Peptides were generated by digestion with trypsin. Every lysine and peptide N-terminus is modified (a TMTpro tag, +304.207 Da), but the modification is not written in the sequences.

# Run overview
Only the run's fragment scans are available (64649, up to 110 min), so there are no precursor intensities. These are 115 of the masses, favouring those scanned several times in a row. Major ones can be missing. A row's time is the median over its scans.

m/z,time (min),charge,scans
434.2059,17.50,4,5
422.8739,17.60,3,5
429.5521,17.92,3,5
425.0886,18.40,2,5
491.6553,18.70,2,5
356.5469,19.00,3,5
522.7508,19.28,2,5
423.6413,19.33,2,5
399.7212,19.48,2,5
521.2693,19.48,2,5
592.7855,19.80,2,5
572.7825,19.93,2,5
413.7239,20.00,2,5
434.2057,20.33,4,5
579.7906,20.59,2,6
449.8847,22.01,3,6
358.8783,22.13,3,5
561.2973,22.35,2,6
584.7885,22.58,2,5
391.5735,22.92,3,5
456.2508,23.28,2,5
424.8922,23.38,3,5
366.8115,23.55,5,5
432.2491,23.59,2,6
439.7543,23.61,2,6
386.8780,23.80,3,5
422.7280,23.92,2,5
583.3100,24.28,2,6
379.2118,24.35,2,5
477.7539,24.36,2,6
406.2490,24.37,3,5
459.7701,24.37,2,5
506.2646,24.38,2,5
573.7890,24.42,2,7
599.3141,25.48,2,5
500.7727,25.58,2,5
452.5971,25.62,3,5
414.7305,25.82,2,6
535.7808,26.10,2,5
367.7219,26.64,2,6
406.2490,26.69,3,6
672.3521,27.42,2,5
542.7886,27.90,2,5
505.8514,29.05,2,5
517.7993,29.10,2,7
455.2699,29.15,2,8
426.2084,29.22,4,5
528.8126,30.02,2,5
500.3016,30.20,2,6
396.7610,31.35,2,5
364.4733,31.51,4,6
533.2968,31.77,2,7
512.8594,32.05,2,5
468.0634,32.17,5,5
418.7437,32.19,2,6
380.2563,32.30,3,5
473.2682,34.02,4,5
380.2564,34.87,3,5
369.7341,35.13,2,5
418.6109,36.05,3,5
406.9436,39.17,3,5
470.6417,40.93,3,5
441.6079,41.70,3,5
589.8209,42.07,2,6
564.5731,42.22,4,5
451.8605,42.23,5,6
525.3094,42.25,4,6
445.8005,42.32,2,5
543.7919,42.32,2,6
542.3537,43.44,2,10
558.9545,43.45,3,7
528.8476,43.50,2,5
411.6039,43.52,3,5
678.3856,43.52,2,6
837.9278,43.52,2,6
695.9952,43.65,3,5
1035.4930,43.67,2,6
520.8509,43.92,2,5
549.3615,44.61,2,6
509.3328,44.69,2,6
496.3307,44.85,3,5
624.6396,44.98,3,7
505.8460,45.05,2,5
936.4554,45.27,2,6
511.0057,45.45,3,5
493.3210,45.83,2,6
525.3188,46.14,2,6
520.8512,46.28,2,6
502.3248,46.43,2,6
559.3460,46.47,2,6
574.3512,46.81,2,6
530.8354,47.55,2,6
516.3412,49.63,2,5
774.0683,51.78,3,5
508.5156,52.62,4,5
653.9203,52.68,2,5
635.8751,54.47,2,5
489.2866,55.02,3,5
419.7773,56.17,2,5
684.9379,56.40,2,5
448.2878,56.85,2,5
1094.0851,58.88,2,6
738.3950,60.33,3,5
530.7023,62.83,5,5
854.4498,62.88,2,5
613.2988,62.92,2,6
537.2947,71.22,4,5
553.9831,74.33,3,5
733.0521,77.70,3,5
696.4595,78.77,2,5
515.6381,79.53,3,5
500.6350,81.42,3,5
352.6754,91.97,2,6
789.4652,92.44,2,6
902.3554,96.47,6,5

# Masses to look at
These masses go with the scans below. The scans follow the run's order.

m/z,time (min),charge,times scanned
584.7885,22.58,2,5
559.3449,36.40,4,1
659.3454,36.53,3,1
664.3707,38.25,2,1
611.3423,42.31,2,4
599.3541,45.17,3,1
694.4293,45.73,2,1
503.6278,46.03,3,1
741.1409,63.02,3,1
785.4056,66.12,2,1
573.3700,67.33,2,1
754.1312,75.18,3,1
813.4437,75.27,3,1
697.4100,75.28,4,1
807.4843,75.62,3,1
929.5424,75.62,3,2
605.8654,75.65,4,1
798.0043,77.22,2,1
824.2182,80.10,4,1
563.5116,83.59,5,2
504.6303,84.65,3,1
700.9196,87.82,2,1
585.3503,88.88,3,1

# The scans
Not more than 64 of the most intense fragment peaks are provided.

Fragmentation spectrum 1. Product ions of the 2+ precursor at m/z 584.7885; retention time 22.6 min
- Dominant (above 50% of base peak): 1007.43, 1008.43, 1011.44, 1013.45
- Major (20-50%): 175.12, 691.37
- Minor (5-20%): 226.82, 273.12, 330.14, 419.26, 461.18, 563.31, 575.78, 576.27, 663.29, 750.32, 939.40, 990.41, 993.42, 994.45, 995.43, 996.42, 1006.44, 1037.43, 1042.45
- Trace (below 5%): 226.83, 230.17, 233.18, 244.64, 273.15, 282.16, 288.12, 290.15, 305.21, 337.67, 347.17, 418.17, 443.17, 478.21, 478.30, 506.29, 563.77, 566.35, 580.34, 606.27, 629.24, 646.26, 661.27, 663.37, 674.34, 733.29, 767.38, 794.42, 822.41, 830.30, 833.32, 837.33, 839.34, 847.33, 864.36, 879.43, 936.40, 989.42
Annotated peaks: y_1 (175.12) | y_2 (290.15) | y_3 (347.17) | y_4 (478.21) | y_5 (606.27) | y_6 (663.29) | y_7 (750.32) | b_1 (419.26) | b_2 (506.29) | b_3 (563.31) | b_4 (691.37) | b_5 (822.41) | b_6 (879.43) | b_7 (994.45) | y_2-NH3 (273.12) | y_3-NH3 (330.14) | y_4-NH3 (461.18) | y_6-NH3 (646.26) | y_7-NH3 (733.29) | b_4-NH3 (674.34) | a_2 (478.30) | a_4 (663.37) | a_5 (794.42) | precursor-H2O++ (575.78) | precursor-NH3++ (576.27) | cleaved tag (305.21)
Hits:
1. NSGQMGDR: almost certain

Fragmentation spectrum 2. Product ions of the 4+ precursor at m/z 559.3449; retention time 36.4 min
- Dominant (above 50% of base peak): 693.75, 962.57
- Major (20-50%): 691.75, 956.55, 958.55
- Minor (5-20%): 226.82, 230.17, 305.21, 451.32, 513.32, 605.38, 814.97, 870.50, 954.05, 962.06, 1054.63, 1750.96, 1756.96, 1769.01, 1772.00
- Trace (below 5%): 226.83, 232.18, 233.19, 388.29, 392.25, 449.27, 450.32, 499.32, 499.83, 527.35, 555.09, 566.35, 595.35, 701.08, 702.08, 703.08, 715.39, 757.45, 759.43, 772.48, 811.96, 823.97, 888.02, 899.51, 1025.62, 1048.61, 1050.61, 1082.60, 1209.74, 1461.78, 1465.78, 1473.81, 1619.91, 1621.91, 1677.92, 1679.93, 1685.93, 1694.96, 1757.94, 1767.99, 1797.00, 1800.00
Annotated peaks: y_1 (451.32) | y_2 (566.35) | y_3++ (499.83) | y_5 (1209.74) | y_5++ (605.38) | b_1 (392.25) | b_2 (449.27) | b_5 (1025.62) | b_5++ (513.32) | b_9+++ (595.35) | precursor-NH3++++ (555.09) | cleaved tag (305.21)
Hits:
1. SGSGKPNKDK: highly likely

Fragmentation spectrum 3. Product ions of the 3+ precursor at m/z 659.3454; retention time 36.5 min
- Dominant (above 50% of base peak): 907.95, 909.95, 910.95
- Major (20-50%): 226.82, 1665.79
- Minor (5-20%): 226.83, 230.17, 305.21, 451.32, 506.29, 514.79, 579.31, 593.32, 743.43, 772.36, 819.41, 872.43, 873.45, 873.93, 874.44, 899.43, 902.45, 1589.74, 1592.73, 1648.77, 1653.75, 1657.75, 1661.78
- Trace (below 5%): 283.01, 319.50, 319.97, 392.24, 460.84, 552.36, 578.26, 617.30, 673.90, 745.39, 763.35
Annotated peaks: y_1 (451.32) | y_3 (743.43) | y_5++ (514.79) | y_6++ (579.31) | b_1 (392.24) | b_2 (506.29) | b_3 (593.32) | b_5 (819.41) | b_8++ (617.30) | b_10++ (763.35) | cleaved tag (305.21)
Hits:
1. SNSPQ(+0.98)EERYEK: highly likely

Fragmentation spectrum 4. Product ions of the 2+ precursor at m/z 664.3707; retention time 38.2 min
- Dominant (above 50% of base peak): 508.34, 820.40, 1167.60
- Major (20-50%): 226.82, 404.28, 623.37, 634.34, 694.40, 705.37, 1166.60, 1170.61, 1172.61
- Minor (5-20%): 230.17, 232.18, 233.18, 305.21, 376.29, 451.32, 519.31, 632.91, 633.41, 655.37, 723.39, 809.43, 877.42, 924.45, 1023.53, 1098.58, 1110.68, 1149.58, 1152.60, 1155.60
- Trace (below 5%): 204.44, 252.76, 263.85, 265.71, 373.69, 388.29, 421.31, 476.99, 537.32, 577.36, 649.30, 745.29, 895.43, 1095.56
Annotated peaks: y_1 (451.32) | y_2 (508.34) | y_3 (623.37) | y_4 (694.40) | y_5 (809.43) | y_6 (924.45) | b_1 (404.28) | b_2 (519.31) | b_3 (634.34) | b_4 (705.37) | b_5 (820.40) | b_6 (877.42) | a_1 (376.29) | precursor-H2O++ (655.37) | cleaved tag (305.21)
Hits:
1. VDDAN(+0.98)GK: almost certain

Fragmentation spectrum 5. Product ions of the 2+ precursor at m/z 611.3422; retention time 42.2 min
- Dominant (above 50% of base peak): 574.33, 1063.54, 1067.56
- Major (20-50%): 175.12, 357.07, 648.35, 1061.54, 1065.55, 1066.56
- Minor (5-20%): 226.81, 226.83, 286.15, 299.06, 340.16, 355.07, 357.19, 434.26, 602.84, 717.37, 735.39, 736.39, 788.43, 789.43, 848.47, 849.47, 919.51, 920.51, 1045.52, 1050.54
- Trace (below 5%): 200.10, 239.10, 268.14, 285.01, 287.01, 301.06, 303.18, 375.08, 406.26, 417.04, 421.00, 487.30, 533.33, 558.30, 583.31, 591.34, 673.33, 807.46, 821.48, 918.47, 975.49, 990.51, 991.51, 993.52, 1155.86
Annotated peaks: y_1 (175.12) | y_2 (303.18) | y_4 (487.30) | y_5 (574.33) | y_7 (788.43) | b_1 (434.26) | b_2 (533.33) | b_3 (648.35) | b_4 (735.39) | b_5 (848.47) | b_6 (919.51) | y_2-NH3 (286.15) | y_3-NH3 (357.19) | b_4-H2O (717.37) | a_1 (406.26)
Hits:
1. EVDSLAQR: almost certain

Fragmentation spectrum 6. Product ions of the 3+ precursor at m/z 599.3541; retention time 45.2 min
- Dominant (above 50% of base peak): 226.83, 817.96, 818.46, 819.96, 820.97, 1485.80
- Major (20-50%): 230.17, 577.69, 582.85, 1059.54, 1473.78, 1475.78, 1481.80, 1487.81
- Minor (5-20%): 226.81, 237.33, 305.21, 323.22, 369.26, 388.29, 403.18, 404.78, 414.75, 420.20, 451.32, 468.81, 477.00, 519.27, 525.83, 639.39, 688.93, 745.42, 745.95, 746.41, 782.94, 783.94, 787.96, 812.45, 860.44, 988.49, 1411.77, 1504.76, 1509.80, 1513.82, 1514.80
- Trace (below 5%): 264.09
Annotated peaks: y_3 (420.20) | y_4 (519.27) | y_7 (860.44) | y_8 (988.49) | y_9 (1059.54) | b_1++ (369.26) | b_2++ (404.78) | b_3++ (468.81) | b_4++ (525.83) | b_5++ (582.85) | b_6++ (639.39) | b_7++ (688.93) | b_8++ (745.95) | y_3-NH3 (403.18) | cleaved tag (305.21)
Hits:
1. KAQNNIVNMR: almost certain

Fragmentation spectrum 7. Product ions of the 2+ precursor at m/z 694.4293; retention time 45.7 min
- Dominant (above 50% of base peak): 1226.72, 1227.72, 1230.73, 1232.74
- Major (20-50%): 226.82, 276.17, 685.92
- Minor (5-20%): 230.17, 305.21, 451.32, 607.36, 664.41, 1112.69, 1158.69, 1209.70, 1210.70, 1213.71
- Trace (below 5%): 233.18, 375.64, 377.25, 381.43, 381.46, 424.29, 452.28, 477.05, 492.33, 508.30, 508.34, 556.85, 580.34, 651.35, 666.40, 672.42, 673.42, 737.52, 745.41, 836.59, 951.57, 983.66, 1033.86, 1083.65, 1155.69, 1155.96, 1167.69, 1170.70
Annotated peaks: -
Hits: none found

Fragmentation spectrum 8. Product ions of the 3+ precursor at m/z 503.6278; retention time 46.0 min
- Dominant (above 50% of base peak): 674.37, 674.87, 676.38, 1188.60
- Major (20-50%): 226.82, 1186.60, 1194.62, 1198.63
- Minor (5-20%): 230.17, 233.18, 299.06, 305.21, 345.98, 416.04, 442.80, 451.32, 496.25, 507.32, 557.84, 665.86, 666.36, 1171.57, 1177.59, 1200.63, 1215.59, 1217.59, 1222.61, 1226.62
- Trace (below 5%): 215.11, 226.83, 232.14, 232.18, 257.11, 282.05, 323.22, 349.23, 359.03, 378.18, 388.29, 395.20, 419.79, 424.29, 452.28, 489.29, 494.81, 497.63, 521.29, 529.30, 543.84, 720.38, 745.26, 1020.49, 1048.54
Annotated peaks: y_2 (232.14) | y_3 (395.20) | y_4 (496.25) | y_6++ (529.30) | b_1 (452.28) | b_2++ (442.80) | b_3++ (507.32) | b_4++ (557.84) | y_2-NH3 (215.11) | y_3-NH3 (378.18) | a_1 (424.29) | precursor-H2O+++ (497.63) | cleaved tag (305.21)
Hits:
1. FKETYGR: highly likely

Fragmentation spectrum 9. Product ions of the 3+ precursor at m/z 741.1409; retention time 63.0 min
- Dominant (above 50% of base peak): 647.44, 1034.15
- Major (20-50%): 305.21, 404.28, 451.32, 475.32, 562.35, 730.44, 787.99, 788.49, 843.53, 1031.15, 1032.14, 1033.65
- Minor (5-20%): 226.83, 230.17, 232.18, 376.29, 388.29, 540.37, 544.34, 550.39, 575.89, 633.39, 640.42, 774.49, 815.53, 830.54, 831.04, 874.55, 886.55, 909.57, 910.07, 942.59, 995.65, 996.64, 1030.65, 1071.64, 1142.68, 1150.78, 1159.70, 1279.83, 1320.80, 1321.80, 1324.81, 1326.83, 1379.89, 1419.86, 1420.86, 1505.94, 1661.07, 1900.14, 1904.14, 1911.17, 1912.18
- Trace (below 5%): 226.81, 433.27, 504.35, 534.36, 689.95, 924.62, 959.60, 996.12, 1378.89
Annotated peaks: y_1 (451.32) | y_2 (550.39) | y_3 (647.44) | y_4++ (540.37) | y_5 (1150.78) | y_5++ (575.89) | y_6 (1279.83) | y_6++ (640.42) | y_7 (1378.89) | y_7++ (689.95) | y_10++ (830.54) | y_12++ (909.57) | b_1 (404.28) | b_2 (475.32) | b_3 (562.35) | b_5 (730.44) | b_6 (843.53) | b_7 (942.59) | b_8 (1071.64) | b_9 (1142.68) | b_10++ (787.99) | b_3-H2O (544.34) | a_1 (376.29) | a_3 (534.36) | a_6 (815.53) | internal AK (504.35) | internal EAK (633.39) | cleaved tag (305.21) | b_10++ 13C (788.49) | y_10++ 13C (831.04) | y_12++ 13C (910.07) | y_7 13C (1379.89)
Hits:
1. VASPAIVEAKPVK: almost certain

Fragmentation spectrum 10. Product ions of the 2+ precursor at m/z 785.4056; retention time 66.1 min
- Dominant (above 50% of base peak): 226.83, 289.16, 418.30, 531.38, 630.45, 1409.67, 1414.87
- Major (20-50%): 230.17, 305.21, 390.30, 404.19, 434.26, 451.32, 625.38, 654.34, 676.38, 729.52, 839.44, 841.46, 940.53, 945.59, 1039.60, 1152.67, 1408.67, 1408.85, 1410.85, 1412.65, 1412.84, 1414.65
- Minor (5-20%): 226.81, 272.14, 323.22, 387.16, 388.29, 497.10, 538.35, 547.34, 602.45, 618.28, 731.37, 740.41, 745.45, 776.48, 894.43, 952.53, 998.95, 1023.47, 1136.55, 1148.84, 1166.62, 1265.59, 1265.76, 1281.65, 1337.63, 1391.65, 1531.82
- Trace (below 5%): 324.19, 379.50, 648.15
Annotated peaks: y_2 (289.16) | y_3 (404.19) | y_5 (618.28) | y_6 (731.37) | y_7 (894.43) | y_8 (1023.47) | y_9 (1136.55) | b_1 (434.26) | b_2 (547.34) | b_3 (676.38) | b_4 (839.44) | b_5 (952.53) | b_7 (1166.62) | b_8 (1281.65) | y_2-NH3 (272.14) | y_3-NH3 (387.16) | cleaved tag (305.21)
Hits:
1. EIEYLVDDNR: almost certain
Probable co-eluting peptide: IIVVTDSSK (2+), giving y_1 (451.32) | b_2 (531.38) | y_2 (538.35) | y_3 (625.38) | b_3 (630.45) | b_4 (729.52) | y_4 (740.41) | y_5 (841.46) | y_6 (940.53) | b_6 (945.59) | y_7 (1039.60) | y_8 (1152.67)

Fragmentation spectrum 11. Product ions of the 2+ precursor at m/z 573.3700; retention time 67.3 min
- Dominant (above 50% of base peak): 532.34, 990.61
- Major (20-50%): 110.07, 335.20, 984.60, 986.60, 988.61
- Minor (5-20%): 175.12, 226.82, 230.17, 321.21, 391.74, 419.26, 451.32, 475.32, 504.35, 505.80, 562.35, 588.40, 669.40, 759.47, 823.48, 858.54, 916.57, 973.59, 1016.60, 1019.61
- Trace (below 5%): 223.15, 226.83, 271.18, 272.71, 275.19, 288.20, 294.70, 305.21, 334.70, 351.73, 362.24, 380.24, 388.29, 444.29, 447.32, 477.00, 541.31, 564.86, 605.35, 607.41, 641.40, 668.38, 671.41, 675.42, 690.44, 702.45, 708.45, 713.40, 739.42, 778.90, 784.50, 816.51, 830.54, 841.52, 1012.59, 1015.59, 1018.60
Annotated peaks: y_1 (175.12) | y_2 (288.20) | y_4 (444.29) | y_6 (671.41) | y_7 (784.50) | b_1 (362.24) | b_2 (475.32) | b_3 (588.40) | b_4 (702.45) | b_5 (759.47) | b_6 (858.54) | y_2-NH3 (271.18) | y_5-NH3 (541.31) | b_6-NH3 (841.52) | a_2 (447.32) | a_6 (830.54) | precursor-NH3++ (564.86) | cleaved tag (305.21)
Hits:
1. GLINGVLR: highly likely

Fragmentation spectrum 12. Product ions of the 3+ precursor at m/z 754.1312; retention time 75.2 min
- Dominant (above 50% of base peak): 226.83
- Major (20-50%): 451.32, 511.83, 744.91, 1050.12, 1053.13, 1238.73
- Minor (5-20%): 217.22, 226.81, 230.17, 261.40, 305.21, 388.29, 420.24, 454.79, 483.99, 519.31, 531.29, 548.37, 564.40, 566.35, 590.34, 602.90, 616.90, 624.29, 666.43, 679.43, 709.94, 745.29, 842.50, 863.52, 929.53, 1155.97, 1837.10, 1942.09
Annotated peaks: y_1 (451.32) | y_2 (566.35) | y_3 (679.43) | y_4 (842.50) | y_5 (929.53) | y_8 (1238.73) | b_1 (420.24) | b_2 (519.31) | b_3 (590.34) | b_4++ (511.83) | b_6++ (616.90) | b_7++ (666.43) | b_8++ (709.94) | cleaved tag (305.21)
Hits:
1. N(+0.98)VAKPLVSYIDK: almost certain

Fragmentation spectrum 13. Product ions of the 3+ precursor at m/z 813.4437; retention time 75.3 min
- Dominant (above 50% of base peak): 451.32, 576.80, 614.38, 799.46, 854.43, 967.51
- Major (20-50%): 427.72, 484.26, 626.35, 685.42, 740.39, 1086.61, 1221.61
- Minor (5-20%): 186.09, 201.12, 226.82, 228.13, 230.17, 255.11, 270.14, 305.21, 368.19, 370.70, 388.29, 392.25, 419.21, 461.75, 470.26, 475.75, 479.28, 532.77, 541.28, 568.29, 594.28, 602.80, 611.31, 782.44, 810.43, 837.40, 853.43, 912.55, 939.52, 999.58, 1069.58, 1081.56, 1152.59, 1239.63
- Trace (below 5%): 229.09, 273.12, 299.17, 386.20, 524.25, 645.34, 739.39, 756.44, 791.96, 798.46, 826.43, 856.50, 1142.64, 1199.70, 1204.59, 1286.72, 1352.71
Annotated peaks: y_1 (451.32) | y_2 (614.38) | y_3 (685.42) | y_4 (799.46) | y_5 (912.55) | y_6 (999.58) | y_7 (1086.61) | y_8 (1199.70) | y_9 (1286.72) | b_1 (392.25) | b_2 (479.28) | b_3 (626.35) | b_4 (740.39) | b_5 (854.43) | b_6 (967.51) | b_7 (1081.56) | b_8 (1152.59) | b_9 (1239.63) | b_10 (1352.71) | y_4-NH3 (782.44) | y_7-NH3 (1069.58) | b_5-NH3 (837.40) | b_9-H2O (1221.61) | a_5 (826.43) | a_6 (939.52) | internal NA (186.09) | internal SI (201.12) | internal NI (228.13) | internal NN (229.09) | internal NAS-H2O (255.11) | internal NAS (273.12) | internal INA (299.17) | internal INAS (386.20) | cleaved tag (305.21)
Hits:
1. SSFNNINASISSINAYK: almost certain

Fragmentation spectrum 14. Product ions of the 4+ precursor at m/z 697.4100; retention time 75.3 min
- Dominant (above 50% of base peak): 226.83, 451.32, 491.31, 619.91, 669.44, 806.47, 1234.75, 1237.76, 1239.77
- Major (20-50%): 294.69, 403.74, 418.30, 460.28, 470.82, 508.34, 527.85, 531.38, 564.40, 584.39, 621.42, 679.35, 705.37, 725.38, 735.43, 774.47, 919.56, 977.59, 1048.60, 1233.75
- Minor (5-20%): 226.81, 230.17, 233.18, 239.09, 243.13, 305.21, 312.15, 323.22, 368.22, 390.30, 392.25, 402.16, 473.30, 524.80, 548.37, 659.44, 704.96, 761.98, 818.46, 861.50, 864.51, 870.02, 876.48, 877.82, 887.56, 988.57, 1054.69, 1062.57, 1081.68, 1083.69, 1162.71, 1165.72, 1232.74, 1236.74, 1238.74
Annotated peaks: y_1 (451.32) | y_3++ (470.82) | y_4 (1054.69) | y_4++ (527.85) | y_5++ (584.39) | y_6++ (619.91) | y_7++ (669.44) | y_8++ (704.96) | y_9++ (761.98) | y_11++ (870.02) | b_1 (392.25) | b_2 (491.31) | b_4 (735.43) | b_5 (806.47) | b_6 (919.56) | b_7 (1048.60) | y_11-NH3++ (861.50) | b_2-H2O (473.30) | internal SENA (402.16) | cleaved tag (305.21)
Hits:
1. SVPFALESENAVALNGKK: almost certain

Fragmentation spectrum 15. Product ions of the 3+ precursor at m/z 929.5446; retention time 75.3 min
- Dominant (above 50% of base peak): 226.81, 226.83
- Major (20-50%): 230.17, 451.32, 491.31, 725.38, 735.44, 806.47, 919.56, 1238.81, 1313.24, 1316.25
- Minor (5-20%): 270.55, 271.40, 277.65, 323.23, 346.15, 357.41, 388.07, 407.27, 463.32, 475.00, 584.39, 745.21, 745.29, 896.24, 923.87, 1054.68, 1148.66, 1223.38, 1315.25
The same neutral mass as scan 14, at another charge and at about the same time. Recurring here: that scan's b_2, b_4, b_5, b_6, y_1, y_4 and y_5++.
Annotated peaks: y_1 (451.32) | y_4 (1054.68) | y_5++ (584.39) | y_6 (1238.81) | y_16++ (1148.66) | b_2 (491.31) | b_4 (735.44) | b_5 (806.47) | b_6 (919.56) | a_2 (463.32) | precursor-NH3+++ (923.87)
Hits:
1. SVPFALESENAVALNGKK: highly likely

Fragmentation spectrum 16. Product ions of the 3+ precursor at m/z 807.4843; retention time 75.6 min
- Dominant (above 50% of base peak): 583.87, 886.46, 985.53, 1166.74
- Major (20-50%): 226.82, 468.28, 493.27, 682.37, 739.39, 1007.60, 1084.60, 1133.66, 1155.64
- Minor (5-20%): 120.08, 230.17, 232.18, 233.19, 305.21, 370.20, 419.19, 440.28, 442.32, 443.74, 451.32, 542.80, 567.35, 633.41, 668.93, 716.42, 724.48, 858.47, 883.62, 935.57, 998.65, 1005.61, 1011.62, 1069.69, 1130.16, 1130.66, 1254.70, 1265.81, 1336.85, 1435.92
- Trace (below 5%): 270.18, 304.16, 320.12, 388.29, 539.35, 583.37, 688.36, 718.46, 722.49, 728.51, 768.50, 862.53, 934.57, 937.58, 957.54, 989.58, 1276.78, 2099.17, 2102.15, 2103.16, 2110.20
Annotated peaks: y_1 (451.32) | y_2 (883.62) | y_2++ (442.32) | y_3 (998.65) | y_4 (1069.69) | y_5 (1166.74) | y_5++ (583.87) | y_6 (1265.81) | y_6++ (633.41) | y_7 (1336.85) | y_7++ (668.93) | y_8 (1435.92) | y_8++ (718.46) | b_1 (468.28) | b_2 (567.35) | b_3 (682.37) | b_4 (739.39) | b_5 (886.46) | b_6 (985.53) | b_7 (1084.60) | b_8 (1155.64) | b_9 (1254.70) | a_1 (440.28) | a_2 (539.35) | a_5 (858.47) | a_6 (957.54) | internal VVA (270.18) | internal GFV (304.16) | internal DGF (320.12) | internal VDGF (419.19) | internal PADK (716.42) | immonium F (120.08) | cleaved tag (305.21)
Hits:
1. YVDGFVVAVPADKK: almost certain

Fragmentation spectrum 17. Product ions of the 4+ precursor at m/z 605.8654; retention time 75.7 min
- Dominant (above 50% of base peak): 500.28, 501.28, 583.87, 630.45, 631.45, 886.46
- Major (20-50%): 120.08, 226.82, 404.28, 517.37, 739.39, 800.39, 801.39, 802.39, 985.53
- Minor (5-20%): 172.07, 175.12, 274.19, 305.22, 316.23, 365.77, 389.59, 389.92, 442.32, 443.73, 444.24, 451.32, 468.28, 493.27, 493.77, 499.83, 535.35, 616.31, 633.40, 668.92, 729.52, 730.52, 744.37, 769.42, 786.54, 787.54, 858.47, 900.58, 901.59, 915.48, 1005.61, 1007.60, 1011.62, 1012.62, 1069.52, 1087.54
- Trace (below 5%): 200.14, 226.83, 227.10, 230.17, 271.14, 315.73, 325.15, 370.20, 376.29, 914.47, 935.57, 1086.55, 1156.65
Same neutral mass as scan 16, in a different charge state and at about the same time. The peaks in common include that scan's b_4, b_5, b_6, y_1, y_2++, y_5++, y_6++ and y_7++.
Annotated peaks: y_1 (451.32) | y_2++ (442.32) | y_3++ (499.83) | y_4++ (535.35) | y_5++ (583.87) | y_5+++ (389.59) | y_6++ (633.40) | y_7++ (668.92) | b_1 (468.28) | b_4 (739.39) | b_5 (886.46) | b_6 (985.53) | a_5 (858.47) | immonium F (120.08) | cleaved tag (305.22) | y_5+++ 13C (389.92)
Hits:
1. YVDGFVVAVPADKK: almost certain
Probable co-eluting peptide: VILVGNLGQDPEVR (3+), giving y_1 (175.12) | y_2 (274.19) | y_4 (500.28) | b_2 (517.37) | b_3 (630.45) | b_4 (729.52) | b_5 (786.54) | y_7 (800.39) | b_6 (900.58)

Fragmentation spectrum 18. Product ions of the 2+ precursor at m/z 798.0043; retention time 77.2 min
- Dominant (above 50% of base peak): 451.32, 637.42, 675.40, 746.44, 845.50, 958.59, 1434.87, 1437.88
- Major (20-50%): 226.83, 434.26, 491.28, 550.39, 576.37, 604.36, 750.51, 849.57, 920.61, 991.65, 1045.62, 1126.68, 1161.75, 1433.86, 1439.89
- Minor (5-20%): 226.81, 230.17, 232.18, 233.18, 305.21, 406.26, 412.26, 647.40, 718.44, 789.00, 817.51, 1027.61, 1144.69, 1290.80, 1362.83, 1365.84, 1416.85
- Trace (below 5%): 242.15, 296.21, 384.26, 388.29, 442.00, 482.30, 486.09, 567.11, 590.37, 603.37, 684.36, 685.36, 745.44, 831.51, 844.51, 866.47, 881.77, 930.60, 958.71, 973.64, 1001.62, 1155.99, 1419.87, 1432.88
Annotated peaks: y_1 (451.32) | y_2 (550.39) | y_3 (637.42) | y_4 (750.51) | y_5 (849.57) | y_6 (920.61) | y_7 (991.65) | y_9 (1161.75) | b_1 (434.26) | b_2 (491.28) | b_3 (604.36) | b_4 (675.40) | b_5 (746.44) | b_6 (845.50) | b_7 (958.59) | b_8 (1045.62) | b_9 (1144.69) | y_7-H2O (973.64) | b_8-H2O (1027.61) | b_9-H2O (1126.68) | a_1 (406.26) | a_3 (576.37) | a_4 (647.40) | a_5 (718.44) | a_6 (817.51) | a_7 (930.60) | precursor-H2O++ (789.00) | internal GLA (242.15) | cleaved tag (305.21)
Hits:
1. EGLAAVISVK: almost certain

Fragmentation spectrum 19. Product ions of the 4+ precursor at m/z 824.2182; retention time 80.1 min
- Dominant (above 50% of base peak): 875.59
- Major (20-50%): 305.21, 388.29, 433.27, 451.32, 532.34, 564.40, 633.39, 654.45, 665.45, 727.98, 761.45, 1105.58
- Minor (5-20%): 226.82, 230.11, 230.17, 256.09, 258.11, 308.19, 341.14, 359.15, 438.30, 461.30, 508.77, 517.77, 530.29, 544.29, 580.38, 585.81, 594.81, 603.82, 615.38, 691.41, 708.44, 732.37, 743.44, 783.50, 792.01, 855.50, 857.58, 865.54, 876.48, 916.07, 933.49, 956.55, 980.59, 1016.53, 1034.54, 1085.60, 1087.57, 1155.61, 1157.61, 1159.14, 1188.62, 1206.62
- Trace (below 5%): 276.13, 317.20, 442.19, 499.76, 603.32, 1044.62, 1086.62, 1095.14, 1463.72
Annotated peaks: y_1 (451.32) | y_2 (564.40) | y_3 (665.45) | y_5 (875.59) | y_5++ (438.30) | y_6++ (654.45) | y_7++ (727.98) | y_8++ (792.01) | y_9++ (865.54) | y_10++ (916.07) | y_11++ (980.59) | y_12++ (1044.62) | y_13++ (1095.14) | b_1 (433.27) | b_2 (532.34) | b_3 (633.39) | b_4 (761.45) | b_5 (876.48) | b_6 (933.49) | b_7 (1034.54) | b_8 (1105.58) | b_9 (1206.62) | b_11 (1463.72) | y_5-H2O (857.58) | y_8-NH3++ (783.50) | b_3-H2O (615.38) | b_4-H2O (743.44) | b_7-H2O (1016.53) | b_8-H2O (1087.57) | b_9-H2O (1188.62) | internal TQ (230.11) | internal QE (258.11) | internal FQ (276.13) | internal TQE-H2O (341.14) | internal TQE (359.15) | internal FK (580.38) | internal QFK (708.44) | internal FQFK (855.50) | cleaved tag (305.21)
Hits:
1. QVTQN(+0.98)GTATQETFQFKPLTLK: almost certain

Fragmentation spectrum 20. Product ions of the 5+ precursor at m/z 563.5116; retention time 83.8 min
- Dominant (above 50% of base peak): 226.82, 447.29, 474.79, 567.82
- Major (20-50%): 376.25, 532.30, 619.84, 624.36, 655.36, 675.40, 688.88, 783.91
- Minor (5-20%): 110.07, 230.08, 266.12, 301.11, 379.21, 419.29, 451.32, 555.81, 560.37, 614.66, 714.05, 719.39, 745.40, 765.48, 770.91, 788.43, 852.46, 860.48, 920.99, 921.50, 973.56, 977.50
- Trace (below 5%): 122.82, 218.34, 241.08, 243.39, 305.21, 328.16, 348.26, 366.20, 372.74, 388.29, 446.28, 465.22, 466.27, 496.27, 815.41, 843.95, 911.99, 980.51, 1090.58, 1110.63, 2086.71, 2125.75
Annotated peaks: y_1 (451.32) | y_3++ (372.74) | y_5++ (474.79) | y_6++ (532.30) | y_7++ (567.82) | y_8++ (624.36) | y_9++ (688.88) | y_11++ (788.43) | y_12++ (852.46) | y_13++ (920.99) | b_1 (376.25) | b_2 (447.29) | b_3 (560.37) | b_4 (675.40) | b_6 (860.48) | b_7 (973.56) | b_8 (1110.63) | b_8++ (555.81) | b_9++ (619.84) | b_10++ (655.36) | b_11++ (719.39) | b_12++ (783.91) | y_5-NH3++ (466.27) | y_12-NH3++ (843.95) | a_1 (348.26) | a_2 (419.29) | internal DN (230.08) | internal HQ (266.12) | internal DNA (301.11) | internal QAQ (328.16) | internal HQAQ (465.22) | immonium H (110.07) | cleaved tag (305.21) | y_13++ 13C (921.50)
Hits:
1. AAIDNAIHQAQELAN(+0.98)GFHRK: almost certain

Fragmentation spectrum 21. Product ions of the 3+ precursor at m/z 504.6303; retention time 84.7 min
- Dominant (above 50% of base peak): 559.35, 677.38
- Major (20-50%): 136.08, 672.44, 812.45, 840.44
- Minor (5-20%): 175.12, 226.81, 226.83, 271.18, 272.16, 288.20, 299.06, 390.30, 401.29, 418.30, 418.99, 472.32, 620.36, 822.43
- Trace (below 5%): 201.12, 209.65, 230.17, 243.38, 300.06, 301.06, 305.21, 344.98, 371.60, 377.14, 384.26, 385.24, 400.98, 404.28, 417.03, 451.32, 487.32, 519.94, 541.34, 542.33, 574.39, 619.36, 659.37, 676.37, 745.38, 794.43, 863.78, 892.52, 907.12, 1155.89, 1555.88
Annotated peaks: y_1 (175.12) | y_2 (288.20) | y_3 (401.29) | y_4 (472.32) | y_5 (559.35) | y_6 (672.44) | y_8 (892.52) | b_1 (418.30) | b_3 (620.36) | b_4 (677.38) | b_5 (840.44) | y_2-NH3 (271.18) | y_3-NH3 (384.26) | y_5-H2O (541.34) | y_5-NH3 (542.33) | b_2-H2O (487.32) | b_4-H2O (659.37) | b_5-H2O (822.43) | a_1 (390.30) | a_5 (812.45) | internal IS (201.12) | internal ISA (272.16) | internal ISAL (385.24) | immonium Y (136.08) | cleaved tag (305.21)
Hits:
1. ISDGYISALLR: almost certain

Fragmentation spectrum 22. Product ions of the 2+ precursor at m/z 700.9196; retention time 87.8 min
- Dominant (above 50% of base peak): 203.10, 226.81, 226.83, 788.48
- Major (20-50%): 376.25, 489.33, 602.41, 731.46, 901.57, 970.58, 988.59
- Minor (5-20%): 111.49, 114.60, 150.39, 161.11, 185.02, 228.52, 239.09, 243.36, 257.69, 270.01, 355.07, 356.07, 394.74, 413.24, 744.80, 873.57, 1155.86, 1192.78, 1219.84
Annotated peaks: y_2 (203.10) | y_4 (413.24) | b_1 (376.25) | b_2 (489.33) | b_3 (602.41) | b_4 (731.46) | b_5 (788.48) | b_6 (901.57) | b_7 (988.59) | b_7-H2O (970.58) | a_6 (873.57)
Hits:
1. ALLEGLSPLPS: almost certain

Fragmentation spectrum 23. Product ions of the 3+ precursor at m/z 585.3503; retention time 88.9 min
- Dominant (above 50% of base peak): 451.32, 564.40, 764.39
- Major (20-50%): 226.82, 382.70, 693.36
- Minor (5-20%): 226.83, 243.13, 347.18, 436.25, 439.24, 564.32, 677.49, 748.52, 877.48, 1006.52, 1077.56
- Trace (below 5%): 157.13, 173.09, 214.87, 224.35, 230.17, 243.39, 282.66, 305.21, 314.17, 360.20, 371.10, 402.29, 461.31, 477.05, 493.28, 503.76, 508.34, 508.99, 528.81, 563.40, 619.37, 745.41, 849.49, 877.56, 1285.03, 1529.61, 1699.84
Annotated peaks: y_1 (451.32) | y_2 (564.40) | y_3 (677.49) | y_4 (748.52) | y_5 (877.56) | b_6 (877.48) | b_7 (1006.52) | b_8 (1077.56) | a_6 (849.49) | internal AIE (314.17) | cleaved tag (305.21)
Hits:
1. GAIEMAEAILK: almost certain

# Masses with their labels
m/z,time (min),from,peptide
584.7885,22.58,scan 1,NSGQMGDR
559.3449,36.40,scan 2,SGSGKPNKDK
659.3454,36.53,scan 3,SNSPQ(+0.98)EERYEK
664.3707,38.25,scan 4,VDDAN(+0.98)GK
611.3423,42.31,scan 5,EVDSLAQR
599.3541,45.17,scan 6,KAQNNIVNMR
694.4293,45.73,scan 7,unassigned
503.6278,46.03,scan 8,FKETYGR
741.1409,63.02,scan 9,VASPAIVEAKPVK
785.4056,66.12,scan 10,EIEYLVDDNR
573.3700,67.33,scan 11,GLINGVLR
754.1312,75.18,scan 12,N(+0.98)VAKPLVSYIDK
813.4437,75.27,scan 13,SSFNNINASISSINAYK
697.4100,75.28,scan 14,SVPFALESENAVALNGKK
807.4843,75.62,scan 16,YVDGFVVAVPADKK
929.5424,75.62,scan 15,SVPFALESENAVALNGKK
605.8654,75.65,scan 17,YVDGFVVAVPADKK
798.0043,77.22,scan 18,EGLAAVISVK
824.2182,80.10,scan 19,QVTQN(+0.98)GTATQETFQFKPLTLK
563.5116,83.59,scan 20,AAIDNAIHQAQELAN(+0.98)GFHRK
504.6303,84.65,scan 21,ISDGYISALLR
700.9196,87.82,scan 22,ALLEGLSPLPS
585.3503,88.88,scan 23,GAIEMAEAILK